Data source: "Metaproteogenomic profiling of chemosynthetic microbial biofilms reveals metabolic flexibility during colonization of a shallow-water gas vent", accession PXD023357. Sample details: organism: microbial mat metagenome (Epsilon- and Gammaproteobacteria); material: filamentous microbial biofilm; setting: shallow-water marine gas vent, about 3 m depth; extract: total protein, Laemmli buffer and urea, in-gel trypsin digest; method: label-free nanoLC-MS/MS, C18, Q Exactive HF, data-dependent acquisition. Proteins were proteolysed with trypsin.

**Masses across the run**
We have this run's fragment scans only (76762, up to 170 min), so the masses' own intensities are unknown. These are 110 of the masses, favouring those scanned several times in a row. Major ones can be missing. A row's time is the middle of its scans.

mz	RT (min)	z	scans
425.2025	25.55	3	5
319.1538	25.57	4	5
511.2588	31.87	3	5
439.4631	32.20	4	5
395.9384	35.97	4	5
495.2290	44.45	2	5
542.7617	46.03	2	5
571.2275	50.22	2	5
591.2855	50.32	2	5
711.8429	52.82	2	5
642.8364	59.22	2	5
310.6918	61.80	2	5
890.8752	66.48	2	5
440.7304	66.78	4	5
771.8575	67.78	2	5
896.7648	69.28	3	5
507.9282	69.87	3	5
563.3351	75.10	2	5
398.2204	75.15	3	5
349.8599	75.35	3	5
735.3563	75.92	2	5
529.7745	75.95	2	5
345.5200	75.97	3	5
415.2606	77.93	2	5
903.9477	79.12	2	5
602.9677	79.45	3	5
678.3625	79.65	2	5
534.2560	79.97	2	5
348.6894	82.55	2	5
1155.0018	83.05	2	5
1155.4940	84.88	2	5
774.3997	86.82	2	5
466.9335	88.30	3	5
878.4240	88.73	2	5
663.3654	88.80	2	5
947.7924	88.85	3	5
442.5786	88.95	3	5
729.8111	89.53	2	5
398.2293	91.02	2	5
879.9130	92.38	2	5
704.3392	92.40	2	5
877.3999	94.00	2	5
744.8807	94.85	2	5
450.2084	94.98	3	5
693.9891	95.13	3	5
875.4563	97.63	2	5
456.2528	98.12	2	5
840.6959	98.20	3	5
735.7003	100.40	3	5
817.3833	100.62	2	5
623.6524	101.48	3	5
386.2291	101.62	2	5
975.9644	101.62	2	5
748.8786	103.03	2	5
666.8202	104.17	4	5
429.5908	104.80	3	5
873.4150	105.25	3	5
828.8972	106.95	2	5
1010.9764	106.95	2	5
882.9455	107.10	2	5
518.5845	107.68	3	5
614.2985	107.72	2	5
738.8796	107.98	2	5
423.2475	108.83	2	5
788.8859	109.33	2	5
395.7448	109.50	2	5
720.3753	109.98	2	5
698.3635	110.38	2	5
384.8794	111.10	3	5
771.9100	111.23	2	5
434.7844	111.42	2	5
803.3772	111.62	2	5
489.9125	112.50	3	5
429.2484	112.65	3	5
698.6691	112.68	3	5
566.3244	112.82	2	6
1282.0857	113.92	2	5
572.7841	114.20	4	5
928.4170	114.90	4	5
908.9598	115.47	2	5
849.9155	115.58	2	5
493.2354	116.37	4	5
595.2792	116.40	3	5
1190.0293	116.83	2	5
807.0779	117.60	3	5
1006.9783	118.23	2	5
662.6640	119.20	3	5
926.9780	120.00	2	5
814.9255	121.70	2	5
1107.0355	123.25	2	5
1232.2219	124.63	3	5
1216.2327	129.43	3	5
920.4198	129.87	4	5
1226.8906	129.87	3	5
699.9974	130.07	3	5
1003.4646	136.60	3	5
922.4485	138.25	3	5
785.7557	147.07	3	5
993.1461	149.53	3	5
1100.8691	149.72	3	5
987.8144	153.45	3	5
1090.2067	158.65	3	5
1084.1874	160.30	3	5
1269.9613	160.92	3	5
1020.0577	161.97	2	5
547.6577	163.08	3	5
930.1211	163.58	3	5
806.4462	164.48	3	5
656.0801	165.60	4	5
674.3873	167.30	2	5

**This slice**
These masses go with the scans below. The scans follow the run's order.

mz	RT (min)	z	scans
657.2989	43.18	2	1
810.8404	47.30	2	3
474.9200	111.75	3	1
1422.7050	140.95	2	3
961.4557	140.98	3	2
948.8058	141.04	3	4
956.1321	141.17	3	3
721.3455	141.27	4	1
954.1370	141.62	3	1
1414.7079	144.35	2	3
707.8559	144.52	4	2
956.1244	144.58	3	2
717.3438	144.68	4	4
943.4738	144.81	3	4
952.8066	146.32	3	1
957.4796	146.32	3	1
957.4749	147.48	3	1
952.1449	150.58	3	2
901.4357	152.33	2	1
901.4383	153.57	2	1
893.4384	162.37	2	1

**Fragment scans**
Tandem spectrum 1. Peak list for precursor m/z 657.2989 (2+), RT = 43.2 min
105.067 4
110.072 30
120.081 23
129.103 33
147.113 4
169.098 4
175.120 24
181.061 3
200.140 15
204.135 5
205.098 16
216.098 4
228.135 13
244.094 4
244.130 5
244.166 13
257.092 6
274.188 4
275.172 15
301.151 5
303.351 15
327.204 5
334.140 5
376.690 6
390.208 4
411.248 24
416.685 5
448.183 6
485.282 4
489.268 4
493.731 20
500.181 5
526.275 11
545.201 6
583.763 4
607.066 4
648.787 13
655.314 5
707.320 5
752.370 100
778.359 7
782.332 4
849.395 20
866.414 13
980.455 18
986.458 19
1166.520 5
Likeliest peptide: FGENNPEDHVR
Confidence: 99%
Peak annotations: H immonium (110.07); F immonium (120.08); y1+ (175.12); b2+ (205.10); internal-EN-CO (216.10); internal-EN (244.09); y2+ (274.19); b3+ (334.14); y6++ (376.69); y3+ (411.25); b4+ (448.18); y4+ (526.28); b5-NH3+ (545.20); y10++ (583.76); p-NH3++ (648.79); y5+ (655.31); y6+ (752.37); y7-NH3+ (849.40); y7+ (866.41); y8+ (980.46); y10+ (1166.52)

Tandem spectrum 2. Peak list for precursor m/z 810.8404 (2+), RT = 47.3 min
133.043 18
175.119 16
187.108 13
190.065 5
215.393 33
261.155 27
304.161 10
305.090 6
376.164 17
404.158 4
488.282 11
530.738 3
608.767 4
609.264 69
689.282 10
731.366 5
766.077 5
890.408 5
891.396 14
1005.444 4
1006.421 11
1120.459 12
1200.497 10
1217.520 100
Likeliest peptide: VSGC(+57.02)PNDC(+57.02)QN(+0.98)AIER
Confidence: 85%
Competing matches: VSGC(+57.02)PNDC(+57.02)Q(+0.98)NAIER (15%)
The peaks do not settle the modification site.
Peak annotations (best match): C(cam) immonium (133.04); y1+ (175.12); b2+ (187.11); y2+ (304.16); internal-SGC(+57.02) (305.09); a4+ (376.16); b4+ (404.16); y4+ (488.28); y10++ (609.26); y11++ (689.28); y6+ (731.37); y7+ (891.40); y8+ (1006.42); y9+ (1120.46); y10-NH3+ (1200.50); y10+ (1217.52)

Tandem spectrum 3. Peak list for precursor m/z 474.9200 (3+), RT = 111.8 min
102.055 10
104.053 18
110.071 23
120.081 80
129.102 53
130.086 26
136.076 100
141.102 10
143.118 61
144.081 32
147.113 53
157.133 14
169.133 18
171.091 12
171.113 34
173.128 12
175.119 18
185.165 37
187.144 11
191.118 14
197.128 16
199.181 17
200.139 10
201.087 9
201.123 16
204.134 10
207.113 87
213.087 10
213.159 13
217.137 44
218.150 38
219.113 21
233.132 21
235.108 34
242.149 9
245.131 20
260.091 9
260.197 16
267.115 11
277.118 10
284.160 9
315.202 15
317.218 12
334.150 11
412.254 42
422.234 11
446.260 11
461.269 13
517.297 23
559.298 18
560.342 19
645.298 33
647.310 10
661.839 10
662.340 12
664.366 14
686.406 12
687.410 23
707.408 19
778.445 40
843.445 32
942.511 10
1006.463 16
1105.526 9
Likeliest peptide: AYMLVGQVHFAGK as its M+2 isotope
Confidence: 99%
Peak annotations: M immonium (104.05); H immonium (110.07); F immonium (120.08); y1-H2O+ (129.10); y1-NH3+ (130.09); Y immonium (136.08); y1+ (147.11); y2+ (204.13); a2+ (207.11); b2+ (235.11); y5+ (559.30); y8+ (843.45); y9+ (942.51)

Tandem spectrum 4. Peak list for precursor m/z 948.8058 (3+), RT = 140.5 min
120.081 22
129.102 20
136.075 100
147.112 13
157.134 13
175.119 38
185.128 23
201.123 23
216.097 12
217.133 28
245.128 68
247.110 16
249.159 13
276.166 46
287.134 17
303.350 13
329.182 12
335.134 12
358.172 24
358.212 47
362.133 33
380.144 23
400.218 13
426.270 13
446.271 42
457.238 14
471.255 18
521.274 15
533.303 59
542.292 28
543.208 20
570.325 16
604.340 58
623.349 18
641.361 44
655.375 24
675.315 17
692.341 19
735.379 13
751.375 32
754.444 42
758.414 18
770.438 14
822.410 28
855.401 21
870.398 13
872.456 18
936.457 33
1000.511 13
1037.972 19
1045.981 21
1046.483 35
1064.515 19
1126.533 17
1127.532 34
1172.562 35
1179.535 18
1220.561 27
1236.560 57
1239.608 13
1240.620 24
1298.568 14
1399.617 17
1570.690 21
Likeliest peptide: LAISQAAVPFIYGNYGDQNAM(+15.99)ASGITR
Confidence: 99%
Peak annotations: F immonium (120.08); Y immonium (136.08); a2+ (157.13); y1+ (175.12); b2+ (185.13); internal-IS (201.12); internal-SQ (216.10); internal-PF-CO (217.13); internal-PF (245.13); y2+ (276.17); internal-SQA (287.13); internal-ISQ (329.18); internal-YGN (335.13); internal-SQAA (358.17); internal-PFI (358.21); internal-AISQ (400.22); y4+ (446.27); internal-PFIY (521.27); y5+ (533.30); y6+ (604.34); b7+ (655.38); internal-PFIYGN (692.34); y7+ (751.38); b8+ (754.44); y8-CH4SO+ (758.41); y8+ (822.41); y9-CH4SO+ (872.46); y9+ (936.46); y10-CH4SO+ (1000.51); y19++ (1045.98); y19++ M+1 (1046.48); y10+ (1064.52); y12-CH4SO+ (1172.56); y11+ (1179.54); y12+ (1236.56); y13+ (1399.62); y15+ (1570.69)

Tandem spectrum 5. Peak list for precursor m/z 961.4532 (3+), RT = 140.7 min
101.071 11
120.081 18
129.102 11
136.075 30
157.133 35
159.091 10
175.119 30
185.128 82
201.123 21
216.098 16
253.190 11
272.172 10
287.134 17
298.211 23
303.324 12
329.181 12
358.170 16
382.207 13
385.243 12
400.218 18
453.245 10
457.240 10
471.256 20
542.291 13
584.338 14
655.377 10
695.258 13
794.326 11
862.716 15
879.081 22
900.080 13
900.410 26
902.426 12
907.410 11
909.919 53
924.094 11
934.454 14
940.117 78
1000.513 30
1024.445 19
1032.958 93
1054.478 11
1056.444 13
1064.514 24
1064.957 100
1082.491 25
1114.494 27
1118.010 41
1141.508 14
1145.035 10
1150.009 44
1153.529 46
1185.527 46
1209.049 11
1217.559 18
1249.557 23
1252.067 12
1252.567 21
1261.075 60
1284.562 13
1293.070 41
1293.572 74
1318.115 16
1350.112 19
Likeliest peptide: LAISQAAVPFIYGNYGDQNAM(+15.99)ASGITR + a calcium ion in place of two protons (+37.947 Da) (site open)
Confidence: 35%
Competing matches: LAISQAAVPFIYGNYGDQNAM(+15.99)ASGLTR plus a calcium ion in place of two protons (+37.947 Da), site not determined (5%); other (60%)
I/L variants: identical fragment masses.
Peak annotations (best match): Q immonium (101.07); F immonium (120.08); Y immonium (136.08); a2+ (157.13); y1+ (175.12); b2+ (185.13); internal-ASG (216.10); internal-SQA (287.13); b3+ (298.21); internal-ISQ (329.18); internal-SQAA (358.17); b4+ (385.24); internal-AISQ (400.22); b6+ (584.34); b7+ (655.38); y25+++ (900.08); y25+++ M+1 (900.41); p-CH4SO+++ (940.12); y10-CH4SO+ (1000.51); y19-CH4SO++ (1032.96); y19-NH3++ (1056.44); y10+ (1064.51); y19++ (1064.96); y20-CH4SO++ (1082.49); y20++ (1114.49); y21-CH4SO++ (1118.01); y21++ (1150.01); y22-CH4SO++ (1153.53); y22++ (1185.53); y23-CH4SO++ (1217.56); y23++ (1249.56); y24-CH4SO++ (1261.08); y24-NH3++ (1284.56); y24++ (1293.07); y24++ M+1 (1293.57)

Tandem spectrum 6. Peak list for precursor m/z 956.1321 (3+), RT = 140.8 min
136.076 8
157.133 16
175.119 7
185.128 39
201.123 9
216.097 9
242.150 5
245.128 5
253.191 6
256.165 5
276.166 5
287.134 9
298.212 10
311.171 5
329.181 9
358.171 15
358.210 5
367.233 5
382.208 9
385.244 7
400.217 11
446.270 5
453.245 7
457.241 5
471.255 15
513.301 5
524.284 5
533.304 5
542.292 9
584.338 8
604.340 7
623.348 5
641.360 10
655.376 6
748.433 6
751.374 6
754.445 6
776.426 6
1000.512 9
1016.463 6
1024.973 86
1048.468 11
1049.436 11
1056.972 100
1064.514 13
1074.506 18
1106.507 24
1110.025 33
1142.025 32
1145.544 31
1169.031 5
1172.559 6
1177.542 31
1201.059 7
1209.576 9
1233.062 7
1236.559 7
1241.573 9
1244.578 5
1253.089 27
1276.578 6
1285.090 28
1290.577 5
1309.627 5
Against scan 4, the neutral mass is about 21.98 Da heavier. Recurring here: scan 4's b8+, y1+, y2+, y4+, y5+, y6+, y7+ and y10+. Shifted by that mass, divided by the ion's charge: scan 4's y19++ to 1056.97.
Likeliest peptide: LAISQAAVPFIYGNYGDQNAM(+15.99)ASGITR, carrying a sodium ion in place of a proton (+21.982 Da) at an undetermined site
Confidence: 80%
Competing matches: LAISQAAVPFIYGNYGDQNAM(+15.99)ASGLTR with a sodium ion in place of a proton (+21.982 Da); the site is not settled (10%)
I/L variants: identical fragment masses.
Peak annotations (best match): Y immonium (136.08); a2+ (157.13); y1+ (175.12); b2+ (185.13); internal-IS (201.12); internal-SQ (216.10); internal-AAV (242.15); internal-PF (245.13); y2+ (276.17); internal-SQA (287.13); b3+ (298.21); internal-ISQ-H2O (311.17); internal-ISQ (329.18); internal-SQAA (358.17); internal-PFI (358.21); b4-H2O+ (367.23); b4+ (385.24); internal-AISQ (400.22); y4+ (446.27); b5+ (513.30); y5+ (533.30); b6+ (584.34); y6+ (604.34); b7+ (655.38); y7+ (751.37); b8+ (754.45); y10-CH4SO+ (1000.51); y19-CH4SO++ (1024.97); y19-NH3++ (1048.47); y19++ (1056.97); y10+ (1064.51); y20-CH4SO++ (1074.51); y20++ (1106.51); y21-CH4SO++ (1110.03); y21++ (1142.03); y22-CH4SO++ (1145.54); y22-NH3++ (1169.03); y22++ (1177.54); y23-CH4SO++ (1209.58); y23-NH3++ (1233.06); y23++ (1241.57); y24-CH4SO++ (1253.09); y24-NH3++ (1276.58); y24++ (1285.09)

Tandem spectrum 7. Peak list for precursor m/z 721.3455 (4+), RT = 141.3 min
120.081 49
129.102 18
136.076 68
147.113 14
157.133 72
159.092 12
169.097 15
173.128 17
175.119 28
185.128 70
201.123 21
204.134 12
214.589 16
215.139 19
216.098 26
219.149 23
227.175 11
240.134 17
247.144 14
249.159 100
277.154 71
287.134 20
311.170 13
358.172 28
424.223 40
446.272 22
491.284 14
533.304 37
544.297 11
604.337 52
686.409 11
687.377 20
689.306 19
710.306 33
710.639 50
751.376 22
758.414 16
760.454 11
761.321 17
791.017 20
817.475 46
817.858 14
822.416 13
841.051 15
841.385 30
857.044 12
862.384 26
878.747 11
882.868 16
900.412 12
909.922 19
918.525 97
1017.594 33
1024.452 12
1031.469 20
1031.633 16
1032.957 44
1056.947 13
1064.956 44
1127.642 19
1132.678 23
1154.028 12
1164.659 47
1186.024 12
Likeliest peptide: LAISQAAVPFIYGNYGDQNAM(+15.99)ASGITR with a potassium ion in place of a proton (+37.956 Da) (unlocalised)
Confidence: 35%
Competing matches: LAISQAAVPFIYGNYGDQNAM(+15.99)ASGLTR with a potassium ion in place of a proton (+37.956 Da) (unlocalised) (5%); other (60%)
I/L variants: identical fragment masses.
Peak annotations (best match): F immonium (120.08); Y immonium (136.08); a2+ (157.13); y1+ (175.12); b2+ (185.13); internal-ASG (216.10); internal-SQA (287.13); internal-SQAA (358.17); internal-FIY (424.22); y4+ (446.27); y5+ (533.30); y6+ (604.34); y7-CH4SO+ (687.38); y7+ (751.38); y8-CH4SO+ (758.41); y8+ (822.42); y19-CH4SO++ (1032.96); y19++ (1064.96)

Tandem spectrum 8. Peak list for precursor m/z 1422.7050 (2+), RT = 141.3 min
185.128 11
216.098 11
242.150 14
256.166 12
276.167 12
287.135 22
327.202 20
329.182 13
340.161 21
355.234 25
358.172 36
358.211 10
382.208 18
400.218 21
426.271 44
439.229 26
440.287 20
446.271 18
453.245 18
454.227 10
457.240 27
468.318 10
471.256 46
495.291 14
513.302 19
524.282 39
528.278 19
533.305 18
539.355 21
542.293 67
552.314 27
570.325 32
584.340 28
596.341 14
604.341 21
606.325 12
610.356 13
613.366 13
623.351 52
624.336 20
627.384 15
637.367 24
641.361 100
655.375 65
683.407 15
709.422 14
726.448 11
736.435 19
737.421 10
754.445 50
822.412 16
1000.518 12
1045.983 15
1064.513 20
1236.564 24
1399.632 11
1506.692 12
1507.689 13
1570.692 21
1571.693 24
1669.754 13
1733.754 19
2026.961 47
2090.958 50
The same neutral mass as scan 4, at another charge. The peaks in common include scan 4's y5+, y6+, y8+, y10+, y12+, y13+, y15+ and y19++.
Likeliest peptide: LAISQAAVPFIYGNYGDQNAM(+15.99)ASGITR
Confidence: 99%
Peak annotations: b2+ (185.13); internal-ASG (216.10); internal-AAV (242.15); y2+ (276.17); internal-SQA (287.14); internal-ISQ (329.18); internal-SQAA (358.17); internal-PFI (358.21); internal-AISQ (400.22); y4+ (446.27); b5-H2O+ (495.29); b5+ (513.30); y5+ (533.31); b6+ (584.34); y6+ (604.34); a7+ (627.38); b7-H2O+ (637.37); b7+ (655.38); a8+ (726.45); b8-H2O+ (736.44); b8-NH3+ (737.42); b8+ (754.45); y8+ (822.41); y10-CH4SO+ (1000.52); y19++ (1045.98); y10+ (1064.51); y12+ (1236.56); y13+ (1399.63); y15-CH4SO+ (1506.69); y15-CH4SO+ M+1 (1507.69); y15+ (1570.69); y15+ M+1 (1571.69); y16-CH4SO+ (1669.75); y16+ (1733.75); y19-CH4SO+ (2026.96); y19+ (2090.96)

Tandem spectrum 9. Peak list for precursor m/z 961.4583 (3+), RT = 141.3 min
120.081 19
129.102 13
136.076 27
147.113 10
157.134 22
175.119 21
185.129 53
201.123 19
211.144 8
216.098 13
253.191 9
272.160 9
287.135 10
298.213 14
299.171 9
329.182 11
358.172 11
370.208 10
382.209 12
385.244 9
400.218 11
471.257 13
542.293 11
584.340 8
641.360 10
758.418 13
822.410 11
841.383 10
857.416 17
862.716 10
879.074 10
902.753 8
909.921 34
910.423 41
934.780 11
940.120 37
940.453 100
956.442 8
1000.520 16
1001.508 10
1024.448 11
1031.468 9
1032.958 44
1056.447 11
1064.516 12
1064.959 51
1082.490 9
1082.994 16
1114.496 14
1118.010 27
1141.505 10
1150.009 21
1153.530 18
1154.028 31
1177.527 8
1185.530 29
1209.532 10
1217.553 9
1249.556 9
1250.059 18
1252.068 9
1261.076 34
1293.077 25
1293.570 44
Likeliest peptide: LAISQAAVPFIYGNYGDQNAM(+15.99)ASGITR plus a potassium ion in place of a proton (+37.956 Da), site not determined
Confidence: 35%
Competing matches: LAISQAAVPFIYGNYGDQNAM(+15.99)ASGLTR and a potassium ion in place of a proton (+37.956 Da), position not fixed by the fragments (5%); other (60%)
I/L variants: identical fragment masses.
Peak annotations (best match): F immonium (120.08); Y immonium (136.08); a2+ (157.13); y1+ (175.12); b2+ (185.13); internal-ASG (216.10); internal-AIS (272.16); internal-SQA (287.14); b3+ (298.21); internal-ISQ (329.18); internal-SQAA (358.17); internal-QAAV (370.21); b4+ (385.24); internal-AISQ (400.22); b6+ (584.34); y8-CH4SO+ (758.42); y8+ (822.41); p-CH4SO+++ (940.12); p-CH4SO+++ M+1 (940.45); y10-CH4SO+ (1000.52); y19-CH4SO++ (1032.96); y19-NH3++ (1056.45); y10+ (1064.52); y19++ (1064.96); y20-CH4SO++ (1082.49); y20-CH4SO++ M+1 (1082.99); y20++ (1114.50); y21-CH4SO++ (1118.01); y21-NH3++ (1141.51); y21++ (1150.01); y22-CH4SO++ (1153.53); y22-CH4SO++ M+1 (1154.03); y22++ (1185.53); y23++ (1249.56); y23++ M+1 (1250.06); y24-CH4SO++ (1261.08); y24++ (1293.08); y24++ M+1 (1293.57)

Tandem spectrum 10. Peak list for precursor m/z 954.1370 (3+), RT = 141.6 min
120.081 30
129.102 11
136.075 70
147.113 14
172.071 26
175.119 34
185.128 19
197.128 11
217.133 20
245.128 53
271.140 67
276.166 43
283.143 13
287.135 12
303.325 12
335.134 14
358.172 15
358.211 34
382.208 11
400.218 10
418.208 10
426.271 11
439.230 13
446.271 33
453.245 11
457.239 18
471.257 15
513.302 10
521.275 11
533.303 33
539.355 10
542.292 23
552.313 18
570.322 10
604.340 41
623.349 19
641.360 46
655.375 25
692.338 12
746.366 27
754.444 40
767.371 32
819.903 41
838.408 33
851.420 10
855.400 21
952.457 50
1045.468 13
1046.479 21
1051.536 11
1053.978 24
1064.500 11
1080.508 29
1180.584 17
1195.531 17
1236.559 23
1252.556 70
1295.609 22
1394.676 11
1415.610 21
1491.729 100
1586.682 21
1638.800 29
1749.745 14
Relative to scan 4, the neutral mass is about 15.99 Da heavier. Recurring here: that scan's b2+, b7+, b8+, y1+, y2+, y4+, y5+ and y6+. Shifted by that mass: that scan's y7+ to 767.37, y8+ to 838.41, y9+ to 952.46, y10+ to 1080.51, y11+ to 1195.53.
Likeliest peptide: LAISQAAVPFIYGNYGDQNAM(+31.99)ASGITR
Confidence: 80%
Competing matches: LAISQAAVPFIYGNYGDQNAM(+31.99)ASGLTR (10%)
I/L variants: identical fragment masses.
Peak annotations (best match): F immonium (120.08); Y immonium (136.08); internal-GN (172.07); y1+ (175.12); b2+ (185.13); internal-VP (197.13); internal-PF-CO (217.13); internal-PF (245.13); internal-QAA (271.14); y2+ (276.17); internal-SQA (287.14); internal-YGN (335.13); internal-SQAA (358.17); internal-PFI (358.21); internal-AISQ (400.22); y4+ (446.27); b5+ (513.30); internal-PFIY (521.28); y5+ (533.30); y6+ (604.34); b7+ (655.38); internal-PFIYGN (692.34); b8+ (754.44); y7+ (767.37); y8+ (838.41); y9+ (952.46); y19-NH3++ (1045.47); y19++ (1053.98); y10+ (1080.51); y11+ (1195.53); y12+ (1252.56); y13+ (1415.61); y15+ (1586.68); y16+ (1749.75)

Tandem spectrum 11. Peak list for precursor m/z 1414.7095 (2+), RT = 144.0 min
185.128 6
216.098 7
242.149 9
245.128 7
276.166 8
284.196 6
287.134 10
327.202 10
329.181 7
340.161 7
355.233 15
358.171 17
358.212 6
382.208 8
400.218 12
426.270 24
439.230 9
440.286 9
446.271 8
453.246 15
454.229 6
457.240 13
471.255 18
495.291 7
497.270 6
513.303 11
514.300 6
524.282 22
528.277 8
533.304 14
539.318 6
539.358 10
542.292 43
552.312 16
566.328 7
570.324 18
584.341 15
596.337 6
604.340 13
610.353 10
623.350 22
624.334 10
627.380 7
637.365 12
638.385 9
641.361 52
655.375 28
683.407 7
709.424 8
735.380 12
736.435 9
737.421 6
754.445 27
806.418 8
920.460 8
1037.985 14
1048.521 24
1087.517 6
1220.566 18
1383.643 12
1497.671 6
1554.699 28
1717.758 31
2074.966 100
Against scan 8, this peptide measures about 15.99 Da lighter. The peaks in common include scan 8's b5+, b6+, b7+, b8+, y2+, y4+, y5+ and y6+. Shifted by that mass: that scan's y8+ to 806.42, y10+ to 1048.52, y12+ to 1220.57, y13+ to 1383.64, y15+ to 1554.70.
Likeliest peptide: LAISQAAVPFIYGNYGDQNAMASGITR
Confidence: 99%
Peak annotations: b2+ (185.13); internal-SQ (216.10); internal-AAV (242.15); internal-PF (245.13); y2+ (276.17); internal-SQA (287.13); internal-ISQ (329.18); internal-SQAA (358.17); internal-PFI (358.21); internal-AISQ (400.22); y4+ (446.27); b5-H2O+ (495.29); b5+ (513.30); y5+ (533.30); b6-H2O+ (566.33); b6+ (584.34); y6+ (604.34); a7+ (627.38); b7-H2O+ (637.37); b7+ (655.38); y7+ (735.38); b8-H2O+ (736.44); b8-NH3+ (737.42); b8+ (754.45); y8+ (806.42); y9+ (920.46); y19++ (1037.99); y10+ (1048.52); y20++ (1087.52); y12+ (1220.57); y13+ (1383.64); y14+ (1497.67); y15+ (1554.70); y16+ (1717.76); y19+ (2074.97)

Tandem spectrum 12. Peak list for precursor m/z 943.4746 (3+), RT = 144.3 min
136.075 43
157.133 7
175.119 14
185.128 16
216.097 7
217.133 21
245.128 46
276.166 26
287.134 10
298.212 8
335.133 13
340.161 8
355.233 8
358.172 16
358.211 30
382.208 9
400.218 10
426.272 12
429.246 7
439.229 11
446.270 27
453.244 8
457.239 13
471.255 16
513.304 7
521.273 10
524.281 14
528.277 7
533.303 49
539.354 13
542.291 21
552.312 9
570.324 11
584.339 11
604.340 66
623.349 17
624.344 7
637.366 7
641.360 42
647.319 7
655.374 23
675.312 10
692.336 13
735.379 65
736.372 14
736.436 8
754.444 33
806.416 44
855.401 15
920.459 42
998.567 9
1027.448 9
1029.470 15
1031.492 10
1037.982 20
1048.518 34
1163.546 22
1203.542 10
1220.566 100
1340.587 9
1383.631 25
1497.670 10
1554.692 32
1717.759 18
Same neutral mass as scan 11, at another charge and at about the same time. Shared peaks include that scan's y9+, y10+, y12+, y13+, y14+, y15+, y16+ and y19++.
Likeliest peptide: LAISQAAVPFIYGNYGDQNAMASGITR
Confidence: 99%
Peak annotations: Y immonium (136.08); a2+ (157.13); y1+ (175.12); b2+ (185.13); internal-SQ (216.10); internal-PF-CO (217.13); internal-PF (245.13); y2+ (276.17); internal-SQA (287.13); b3+ (298.21); internal-YGN (335.13); internal-SQAA (358.17); internal-PFI (358.21); internal-AISQ (400.22); y4-NH3+ (429.25); y4+ (446.27); b5+ (513.30); internal-PFIY (521.27); y5+ (533.30); b6+ (584.34); y6+ (604.34); b7-H2O+ (637.37); b7+ (655.37); internal-PFIYGN (692.34); y7+ (735.38); b8-H2O+ (736.44); b8+ (754.44); y8+ (806.42); y9+ (920.46); b10+ (998.57); y19-NH3++ (1029.47); y10-NH3+ (1031.49); y19++ (1037.98); y10+ (1048.52); y11+ (1163.55); y12-NH3+ (1203.54); y12+ (1220.57); y13+ (1383.63); y14+ (1497.67); y15+ (1554.69); y16+ (1717.76)

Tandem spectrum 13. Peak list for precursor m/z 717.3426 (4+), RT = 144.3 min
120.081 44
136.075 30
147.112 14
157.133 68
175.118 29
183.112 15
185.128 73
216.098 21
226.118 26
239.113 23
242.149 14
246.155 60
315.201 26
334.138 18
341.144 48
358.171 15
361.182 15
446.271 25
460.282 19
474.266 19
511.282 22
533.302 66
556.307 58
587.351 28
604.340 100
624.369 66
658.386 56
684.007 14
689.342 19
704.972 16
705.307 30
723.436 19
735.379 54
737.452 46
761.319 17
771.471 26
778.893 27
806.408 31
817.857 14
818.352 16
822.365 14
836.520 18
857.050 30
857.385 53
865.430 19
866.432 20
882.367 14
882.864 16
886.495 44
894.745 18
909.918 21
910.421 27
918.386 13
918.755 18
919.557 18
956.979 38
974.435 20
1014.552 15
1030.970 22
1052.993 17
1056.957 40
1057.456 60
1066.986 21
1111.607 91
Likeliest peptide: LAISQAAVPFIYGNYGDQNAMASGITR with a calcium ion in place of two protons (+37.947 Da) (unlocalised)
Confidence: 35%
Competing matches: LAISQAAVPFIYGNYGDQNAMASGLTR with a calcium ion in place of two protons (+37.947 Da) (unlocalised) (5%); other (60%)
I/L variants: identical fragment masses.
Peak annotations (best match): F immonium (120.08); Y immonium (136.08); a2+ (157.13); y1+ (175.12); b2+ (185.13); internal-ASG (216.10); internal-AAV (242.15); internal-SQAA (358.17); y4+ (446.27); y5+ (533.30); y6+ (604.34); y7+ (735.38); y8+ (806.41); y19++ (1056.96); y19++ M+1 (1057.46)

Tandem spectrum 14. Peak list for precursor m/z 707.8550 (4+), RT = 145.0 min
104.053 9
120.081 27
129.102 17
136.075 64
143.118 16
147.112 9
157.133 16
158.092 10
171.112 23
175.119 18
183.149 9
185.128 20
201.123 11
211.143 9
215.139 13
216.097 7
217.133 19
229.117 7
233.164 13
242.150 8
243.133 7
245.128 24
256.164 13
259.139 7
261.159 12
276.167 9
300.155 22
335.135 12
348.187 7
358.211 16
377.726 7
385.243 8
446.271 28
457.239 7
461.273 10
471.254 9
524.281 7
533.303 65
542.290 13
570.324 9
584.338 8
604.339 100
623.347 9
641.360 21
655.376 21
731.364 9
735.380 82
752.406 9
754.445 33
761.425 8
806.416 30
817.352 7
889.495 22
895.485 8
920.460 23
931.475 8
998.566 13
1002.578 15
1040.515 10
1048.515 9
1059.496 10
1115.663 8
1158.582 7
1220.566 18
Same neutral mass as scan 12, at another charge. The peaks in common include that scan's y4+, y5+, y6+, y7+, y8+, y9+, y10+ and y12+.
Likeliest peptide: LAISQAAVPFIYGNYGDQNAMASGITR
Confidence: 99%
Peak annotations: M immonium (104.05); F immonium (120.08); Y immonium (136.08); internal-AV-CO (143.12); a2+ (157.13); y1-NH3+ (158.09); internal-AV (171.11); y1+ (175.12); b2+ (185.13); internal-IS (201.12); internal-IT (215.14); internal-SQ (216.10); internal-PF-CO (217.13); internal-FI-CO (233.16); internal-AAV (242.15); internal-PF (245.13); y2-NH3+ (259.14); internal-FI (261.16); y2+ (276.17); internal-YGN (335.14); internal-PFI (358.21); b4+ (385.24); y4+ (446.27); y5+ (533.30); b6+ (584.34); y6+ (604.34); b7+ (655.38); y7+ (735.38); b8+ (754.45); y8+ (806.42); y9+ (920.46); b10+ (998.57); y10+ (1048.52); y12+ (1220.57)

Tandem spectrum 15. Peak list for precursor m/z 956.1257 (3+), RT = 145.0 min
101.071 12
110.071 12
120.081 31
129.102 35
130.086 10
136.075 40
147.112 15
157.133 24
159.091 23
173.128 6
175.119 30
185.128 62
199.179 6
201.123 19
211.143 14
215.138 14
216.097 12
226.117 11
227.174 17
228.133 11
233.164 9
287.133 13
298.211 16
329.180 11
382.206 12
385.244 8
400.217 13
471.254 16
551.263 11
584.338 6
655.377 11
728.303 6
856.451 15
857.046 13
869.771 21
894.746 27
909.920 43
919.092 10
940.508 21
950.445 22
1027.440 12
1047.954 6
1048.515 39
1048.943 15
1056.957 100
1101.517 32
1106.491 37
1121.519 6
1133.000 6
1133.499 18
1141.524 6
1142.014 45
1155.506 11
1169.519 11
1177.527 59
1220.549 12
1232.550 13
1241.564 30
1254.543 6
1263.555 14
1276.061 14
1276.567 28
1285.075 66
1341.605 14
Likeliest peptide: LAISQAAVPFIYGNYGDQNAMASGITR plus a potassium ion in place of a proton (+37.956 Da), site not determined
Confidence: 35%
Competing matches: LAISQAAVPFIYGNYGDQNAMASGLTR, carrying a potassium ion in place of a proton (+37.956 Da) at an undetermined site (5%); other (60%)
I/L variants: identical fragment masses.
Peak annotations (best match): Q immonium (101.07); F immonium (120.08); Y immonium (136.08); a2+ (157.13); internal-IS-CO (173.13); y1+ (175.12); b2+ (185.13); internal-IS (201.12); internal-IT (215.14); internal-SQ (216.10); internal-SQA (287.13); b3+ (298.21); internal-ISQ (329.18); b4+ (385.24); internal-AISQ (400.22); b6+ (584.34); b7+ (655.38); y25+++ (894.75); p-NH3+++ (950.45); y19-H2O++ (1047.95); y10+ (1048.52); y19++ (1056.96); y20++ (1106.49); y21-H2O++ (1133.00); y21-NH3++ (1133.50); y21++ (1142.01); y22++ (1177.53); y23-H2O++ (1232.55); y23++ (1241.56); y24-H2O++ (1276.06); y24-NH3++ (1276.57); y24++ (1285.08); y25++ (1341.61)

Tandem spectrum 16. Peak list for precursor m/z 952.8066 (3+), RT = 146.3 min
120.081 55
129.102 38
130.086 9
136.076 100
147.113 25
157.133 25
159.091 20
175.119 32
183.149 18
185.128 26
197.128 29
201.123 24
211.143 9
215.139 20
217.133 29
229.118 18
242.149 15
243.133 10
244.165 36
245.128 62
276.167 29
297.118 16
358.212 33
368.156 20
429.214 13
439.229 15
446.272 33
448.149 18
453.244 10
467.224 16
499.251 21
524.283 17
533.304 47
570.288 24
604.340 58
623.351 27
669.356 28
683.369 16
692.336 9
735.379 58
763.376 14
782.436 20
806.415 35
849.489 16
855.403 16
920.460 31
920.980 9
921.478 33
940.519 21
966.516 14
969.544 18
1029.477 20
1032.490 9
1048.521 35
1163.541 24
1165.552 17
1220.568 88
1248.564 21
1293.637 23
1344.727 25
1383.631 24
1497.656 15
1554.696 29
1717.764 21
Likeliest peptide: LAIS(+27.99)QAAVPFIYGNYGDQNAMASGLTR
Confidence: 85%
Competing matches: other (15%)
Peak annotations: F immonium (120.08); Y immonium (136.08); a2+ (157.13); y1+ (175.12); b2+ (185.13); internal-VP (197.13); internal-IS(+27.99)-CO (201.12); internal-LT (215.14); internal-PF-CO (217.13); internal-IS(+27.99) (229.12); internal-AAV (242.15); internal-PF (245.13); y2+ (276.17); internal-PFI (358.21); y4+ (446.27); y5+ (533.30); y6+ (604.34); b7+ (683.37); internal-PFIYGN (692.34); y7+ (735.38); b8+ (782.44); y8+ (806.42); y9+ (920.46); y19-NH3++ (1029.48); y10+ (1048.52); y11+ (1163.54); y12+ (1220.57); y13+ (1383.63); y15+ (1554.70); y16+ (1717.76)

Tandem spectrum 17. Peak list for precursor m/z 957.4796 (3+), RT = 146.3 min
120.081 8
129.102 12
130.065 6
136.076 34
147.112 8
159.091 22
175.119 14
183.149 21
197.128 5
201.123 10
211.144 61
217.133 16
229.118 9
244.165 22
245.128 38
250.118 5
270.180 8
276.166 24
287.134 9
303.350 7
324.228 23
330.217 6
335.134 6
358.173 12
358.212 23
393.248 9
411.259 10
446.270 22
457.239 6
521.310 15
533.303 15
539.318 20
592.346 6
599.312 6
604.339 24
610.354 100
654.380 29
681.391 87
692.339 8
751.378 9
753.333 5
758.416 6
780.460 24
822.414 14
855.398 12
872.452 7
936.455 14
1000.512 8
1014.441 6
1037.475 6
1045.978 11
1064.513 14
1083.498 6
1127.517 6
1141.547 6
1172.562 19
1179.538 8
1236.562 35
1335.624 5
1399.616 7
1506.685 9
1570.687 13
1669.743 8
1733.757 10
Compared with scan 4, this peptide measures about 26.02 Da heavier. Shared peaks include scan 4's y8+, y9+, y10+, y11+, y12+, y13+, y15+ and y19++. Moved by the same mass: scan 4's b2+ to 211.14, b7+ to 681.39, b8+ to 780.46.
Likeliest peptide: (+26.02)-LAISQAAVPFIYGNYGDQNAM(+15.99)ASGITR
Confidence: 80%
Competing matches: (+26.02)-LAISQAAVPFIYGNYGDQNAM(+15.99)ASGLTR (10%)
I/L variants: identical fragment masses.
Peak annotations (best match): F immonium (120.08); Y immonium (136.08); y1+ (175.12); a2+ (183.15); internal-VP (197.13); internal-IS (201.12); b2+ (211.14); internal-PF-CO (217.13); internal-PF (245.13); y2+ (276.17); internal-SQA (287.13); b3+ (324.23); internal-YGN (335.13); internal-SQAA (358.17); internal-PFI (358.21); b4-H2O+ (393.25); b4+ (411.26); y4+ (446.27); b5-H2O+ (521.31); y5+ (533.30); b5+ (539.32); b6-H2O+ (592.35); y6+ (604.34); b6+ (610.35); b7+ (681.39); internal-PFIYGN (692.34); y7+ (751.38); y8-CH4SO+ (758.42); b8+ (780.46); y8+ (822.41); y9-CH4SO+ (872.45); y9+ (936.46); y10-CH4SO+ (1000.51); y19-NH3++ (1037.48); y19++ (1045.98); y10+ (1064.51); y12-CH4SO+ (1172.56); y11+ (1179.54); y12+ (1236.56); y13-CH4SO+ (1335.62); y13+ (1399.62); y15-CH4SO+ (1506.69); y15+ (1570.69); y16-CH4SO+ (1669.74); y16+ (1733.76)

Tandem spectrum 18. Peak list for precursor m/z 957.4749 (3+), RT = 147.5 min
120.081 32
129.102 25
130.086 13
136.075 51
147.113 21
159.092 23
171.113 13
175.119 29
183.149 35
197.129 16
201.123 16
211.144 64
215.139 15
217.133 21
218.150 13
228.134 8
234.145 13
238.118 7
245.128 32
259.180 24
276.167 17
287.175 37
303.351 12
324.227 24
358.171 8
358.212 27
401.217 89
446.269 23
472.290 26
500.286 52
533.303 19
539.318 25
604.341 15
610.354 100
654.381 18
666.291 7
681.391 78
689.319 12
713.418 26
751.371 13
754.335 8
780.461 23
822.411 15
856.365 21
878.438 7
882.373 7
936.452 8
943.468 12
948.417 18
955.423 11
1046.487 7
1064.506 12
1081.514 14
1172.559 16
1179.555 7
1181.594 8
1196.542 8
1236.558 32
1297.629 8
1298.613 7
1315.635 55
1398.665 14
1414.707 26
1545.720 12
Compared with scan 4, the neutral mass is about 26.01 Da heavier. The peaks in common include scan 4's y4+, y5+, y6+, y7+, y8+, y9+, y10+ and y12+. Shifted by that mass: scan 4's b7+ to 681.39, b8+ to 780.46.
Likeliest peptide: (+26.02)-LAISQAAVPFIYGNYGDQNAM(+15.99)ASGITR
Confidence: 80%
Competing matches: (+26.02)-LAISQAAVPFIYGNYGDQNAM(+15.99)ASGLTR (10%)
I/L variants: identical fragment masses.
Peak annotations (best match): F immonium (120.08); Y immonium (136.08); internal-AV (171.11); y1+ (175.12); a2+ (183.15); internal-VP (197.13); internal-IS (201.12); b2+ (211.14); internal-IT (215.14); internal-PF-CO (217.13); internal-PF (245.13); y2+ (276.17); b3+ (324.23); internal-SQAA (358.17); internal-PFI (358.21); y4+ (446.27); y5+ (533.30); b5+ (539.32); y6+ (604.34); b6+ (610.35); b7+ (681.39); y7+ (751.37); b8+ (780.46); y8+ (822.41); y9+ (936.45); y10+ (1064.51); y12-CH4SO+ (1172.56); y12+ (1236.56)

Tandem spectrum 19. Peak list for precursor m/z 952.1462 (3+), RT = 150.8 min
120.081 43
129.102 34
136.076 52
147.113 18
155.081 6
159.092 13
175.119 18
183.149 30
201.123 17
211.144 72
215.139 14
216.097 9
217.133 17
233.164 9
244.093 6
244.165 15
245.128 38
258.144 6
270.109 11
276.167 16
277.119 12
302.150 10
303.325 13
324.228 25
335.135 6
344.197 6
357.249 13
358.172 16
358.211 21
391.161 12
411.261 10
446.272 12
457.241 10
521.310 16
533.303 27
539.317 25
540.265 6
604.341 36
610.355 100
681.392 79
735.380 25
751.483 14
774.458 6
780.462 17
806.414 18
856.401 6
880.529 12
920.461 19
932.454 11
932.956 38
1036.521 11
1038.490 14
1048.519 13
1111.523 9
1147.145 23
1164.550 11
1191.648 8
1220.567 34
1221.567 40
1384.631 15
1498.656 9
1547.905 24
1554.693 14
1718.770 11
Against scan 11, the neutral mass is about 26.01 Da heavier. Shared peaks include scan 11's y5+, y6+, y7+, y8+, y9+, y10+, y12+ and y15+. Shifted by that mass: that scan's b2+ to 211.14, b5+ to 539.32, b6+ to 610.36, b7+ to 681.39, b8+ to 780.46.
Likeliest peptide: (+26.02)-LAISQAAVPFIYGNYGDQNAMASGITR
Confidence: 80%
Competing matches: (+26.02)-LAISQAAVPFIYGNYGDQNAMASGLTR (10%)
I/L variants: identical fragment masses.
Peak annotations (best match): F immonium (120.08); Y immonium (136.08); y1+ (175.12); a2+ (183.15); internal-IS (201.12); b2+ (211.14); internal-IT (215.14); internal-SQ (216.10); internal-PF-CO (217.13); internal-DQ (244.09); internal-PF (245.13); internal-SGI (258.14); y2+ (276.17); b3+ (324.23); internal-YGN (335.14); internal-VPF (344.20); internal-SQAA (358.17); internal-PFI (358.21); b4+ (411.26); y4+ (446.27); b5-H2O+ (521.31); y5+ (533.30); b5+ (539.32); y6+ (604.34); b6+ (610.36); b7+ (681.39); y7+ (735.38); b8+ (780.46); y8+ (806.41); y9+ (920.46); y10+ (1048.52); y12+ (1220.57); y12+ M+1 (1221.57); y15+ (1554.69)

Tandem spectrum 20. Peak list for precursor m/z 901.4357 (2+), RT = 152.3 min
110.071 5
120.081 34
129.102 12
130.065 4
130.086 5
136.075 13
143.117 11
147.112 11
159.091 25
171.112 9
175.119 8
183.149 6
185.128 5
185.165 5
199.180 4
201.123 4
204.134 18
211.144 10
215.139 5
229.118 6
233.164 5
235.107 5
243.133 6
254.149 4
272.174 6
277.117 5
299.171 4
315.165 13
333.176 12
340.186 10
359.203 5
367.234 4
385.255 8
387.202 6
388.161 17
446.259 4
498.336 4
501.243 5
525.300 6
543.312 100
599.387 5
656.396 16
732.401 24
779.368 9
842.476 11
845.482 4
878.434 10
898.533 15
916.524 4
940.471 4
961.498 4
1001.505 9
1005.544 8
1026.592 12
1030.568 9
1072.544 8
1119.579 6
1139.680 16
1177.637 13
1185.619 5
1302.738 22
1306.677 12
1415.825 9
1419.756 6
Likeliest peptide: GIFSMM(+15.99)NYWLPLEGK
Confidence: 55%
Competing matches: GIFSM(+15.99)MNYWLPLEGK (40%)
The peaks do not settle the modification site.
Peak annotations (best match): F immonium (120.08); y1-H2O+ (129.10); y1-NH3+ (130.09); Y immonium (136.08); a2+ (143.12); y1+ (147.11); W immonium (159.09); b2+ (171.11); internal-LP-CO (183.15); y2+ (204.13); internal-LP (211.14); internal-LE-CO (215.14); internal-FS (235.11); internal-LE (243.13); y3-H2O+ (315.17); y3+ (333.18); internal-PLE (340.19); b4-H2O+ (387.20); y4+ (446.26); y5-H2O+ (525.30); y5+ (543.31); y6+ (656.40); y7+ (842.48); y8+ (1005.54); y9+ (1119.58)

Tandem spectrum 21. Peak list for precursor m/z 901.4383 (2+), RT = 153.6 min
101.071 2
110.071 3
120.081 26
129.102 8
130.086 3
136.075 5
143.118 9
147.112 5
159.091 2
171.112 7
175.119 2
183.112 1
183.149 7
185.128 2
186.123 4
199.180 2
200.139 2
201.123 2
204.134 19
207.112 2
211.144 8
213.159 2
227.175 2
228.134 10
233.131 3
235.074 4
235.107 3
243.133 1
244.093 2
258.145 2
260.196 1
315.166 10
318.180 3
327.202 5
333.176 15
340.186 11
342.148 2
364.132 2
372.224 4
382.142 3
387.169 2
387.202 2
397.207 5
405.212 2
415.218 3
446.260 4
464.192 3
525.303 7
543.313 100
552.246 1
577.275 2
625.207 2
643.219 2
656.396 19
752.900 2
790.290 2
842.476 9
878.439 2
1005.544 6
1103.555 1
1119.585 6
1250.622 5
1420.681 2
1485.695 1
Likeliest peptide: GIFSM(+15.99)MNYWLPLEGK
Confidence: 99%
Peak annotations: F immonium (120.08); y1-H2O+ (129.10); y1-NH3+ (130.09); Y immonium (136.08); a2+ (143.12); y1+ (147.11); W immonium (159.09); b2+ (171.11); internal-LP-CO (183.15); y2-H2O+ (186.12); y2+ (204.13); internal-FS-CO (207.11); internal-LP (211.14); internal-SM(+15.99) (235.07); internal-FS (235.11); internal-LE (243.13); y3-H2O+ (315.17); b3+ (318.18); y3+ (333.18); internal-PLE (340.19); internal-FSM(+15.99)-H2O (364.13); internal-FSM(+15.99) (382.14); b4-H2O+ (387.20); internal-PLEG (397.21); b4+ (405.21); y4+ (446.26); internal-NYW (464.19); y5-H2O+ (525.30); y5+ (543.31); b5+ (552.25); internal-NYWL (577.28); y6+ (656.40); y7+ (842.48); y8+ (1005.54); y9+ (1119.59); y10+ (1250.62)

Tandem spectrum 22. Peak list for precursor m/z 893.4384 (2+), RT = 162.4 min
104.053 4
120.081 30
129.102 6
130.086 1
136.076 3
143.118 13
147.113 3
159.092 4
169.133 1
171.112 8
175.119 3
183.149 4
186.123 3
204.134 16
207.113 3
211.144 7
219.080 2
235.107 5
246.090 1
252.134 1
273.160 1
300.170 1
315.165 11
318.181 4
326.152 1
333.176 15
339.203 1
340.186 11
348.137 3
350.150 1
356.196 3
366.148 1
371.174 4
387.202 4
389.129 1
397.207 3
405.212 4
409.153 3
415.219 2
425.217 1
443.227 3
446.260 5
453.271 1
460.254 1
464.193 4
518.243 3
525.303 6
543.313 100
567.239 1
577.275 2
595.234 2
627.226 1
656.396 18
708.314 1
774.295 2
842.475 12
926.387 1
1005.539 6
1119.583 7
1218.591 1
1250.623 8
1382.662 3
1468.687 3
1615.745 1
Relative to scan 21, the neutral mass is about 16.00 Da lighter. Shared peaks include that scan's y3+, y4+, y5+, y6+, y7+, y8+, y9+ and y10+.
Likeliest peptide: GIFSMMNYWLPLEGK
Confidence: 99%
Peak annotations: M immonium (104.05); F immonium (120.08); y1-H2O+ (129.10); y1-NH3+ (130.09); Y immonium (136.08); a2+ (143.12); y1+ (147.11); W immonium (159.09); b2+ (171.11); internal-LP-CO (183.15); y2-H2O+ (186.12); y2+ (204.13); internal-FS-CO (207.11); internal-LP (211.14); internal-SM (219.08); internal-FS (235.11); internal-MN (246.09); b3-H2O+ (300.17); y3-H2O+ (315.17); b3+ (318.18); y3+ (333.18); internal-PLE (340.19); internal-FSM-H2O (348.14); internal-YW (350.15); internal-FSM (366.15); b4-H2O+ (387.20); internal-PLEG (397.21); b4+ (405.21); internal-MNY (409.15); y4+ (446.26); internal-LPLE (453.27); internal-NYW (464.19); b5-H2O+ (518.24); y5-H2O+ (525.30); y5+ (543.31); internal-NYWL (577.28); internal-MNYW (595.23); y6+ (656.40); y7+ (842.48); b8-H2O+ (926.39); y8+ (1005.54); y9+ (1119.58); y10+ (1250.62); y12+ (1468.69)

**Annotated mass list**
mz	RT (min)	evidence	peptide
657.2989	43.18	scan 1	FGENNPEDHVR
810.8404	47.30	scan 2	VSGC(+57.02)PNDC(+57.02)QN(+0.98)AIER (site uncertain)
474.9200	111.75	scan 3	AYMLVGQVHFAGK as its M+2 isotope
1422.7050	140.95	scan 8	LAISQAAVPFIYGNYGDQNAM(+15.99)ASGITR
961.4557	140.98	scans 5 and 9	LAISQAAVPFIYGNYGDQNAM(+15.99)ASGITR, carrying a potassium ion in place of a proton (+37.956 Da) at an undetermined site (only a guess)
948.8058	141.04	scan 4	LAISQAAVPFIYGNYGDQNAM(+15.99)ASGITR
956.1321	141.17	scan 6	LAISQAAVPFIYGNYGDQNAM(+15.99)ASGITR with a sodium ion in place of a proton (+21.982 Da); the site is not settled (I or L uncertain)
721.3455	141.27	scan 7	LAISQAAVPFIYGNYGDQNAM(+15.99)ASGITR with a potassium ion in place of a proton (+37.956 Da) (unlocalised) (only a guess)
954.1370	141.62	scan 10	LAISQAAVPFIYGNYGDQNAM(+31.99)ASGITR (I or L uncertain)
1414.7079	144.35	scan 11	LAISQAAVPFIYGNYGDQNAMASGITR
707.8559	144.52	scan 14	LAISQAAVPFIYGNYGDQNAMASGITR
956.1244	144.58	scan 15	LAISQAAVPFIYGNYGDQNAMASGITR with a potassium ion in place of a proton (+37.956 Da) (unlocalised) (only a guess)
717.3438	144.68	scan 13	LAISQAAVPFIYGNYGDQNAMASGITR, carrying a calcium ion in place of two protons (+37.947 Da) at an undetermined site (only a guess)
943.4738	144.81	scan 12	LAISQAAVPFIYGNYGDQNAMASGITR
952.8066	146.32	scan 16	LAIS(+27.99)QAAVPFIYGNYGDQNAMASGLTR
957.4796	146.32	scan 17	(+26.02)-LAISQAAVPFIYGNYGDQNAM(+15.99)ASGITR (I or L uncertain)
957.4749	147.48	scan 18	(+26.02)-LAISQAAVPFIYGNYGDQNAM(+15.99)ASGITR (I or L uncertain)
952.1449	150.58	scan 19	(+26.02)-LAISQAAVPFIYGNYGDQNAMASGITR (I or L uncertain)
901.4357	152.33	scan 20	GIFSMM(+15.99)NYWLPLEGK (site uncertain)
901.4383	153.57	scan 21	GIFSM(+15.99)MNYWLPLEGK
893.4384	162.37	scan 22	GIFSMMNYWLPLEGK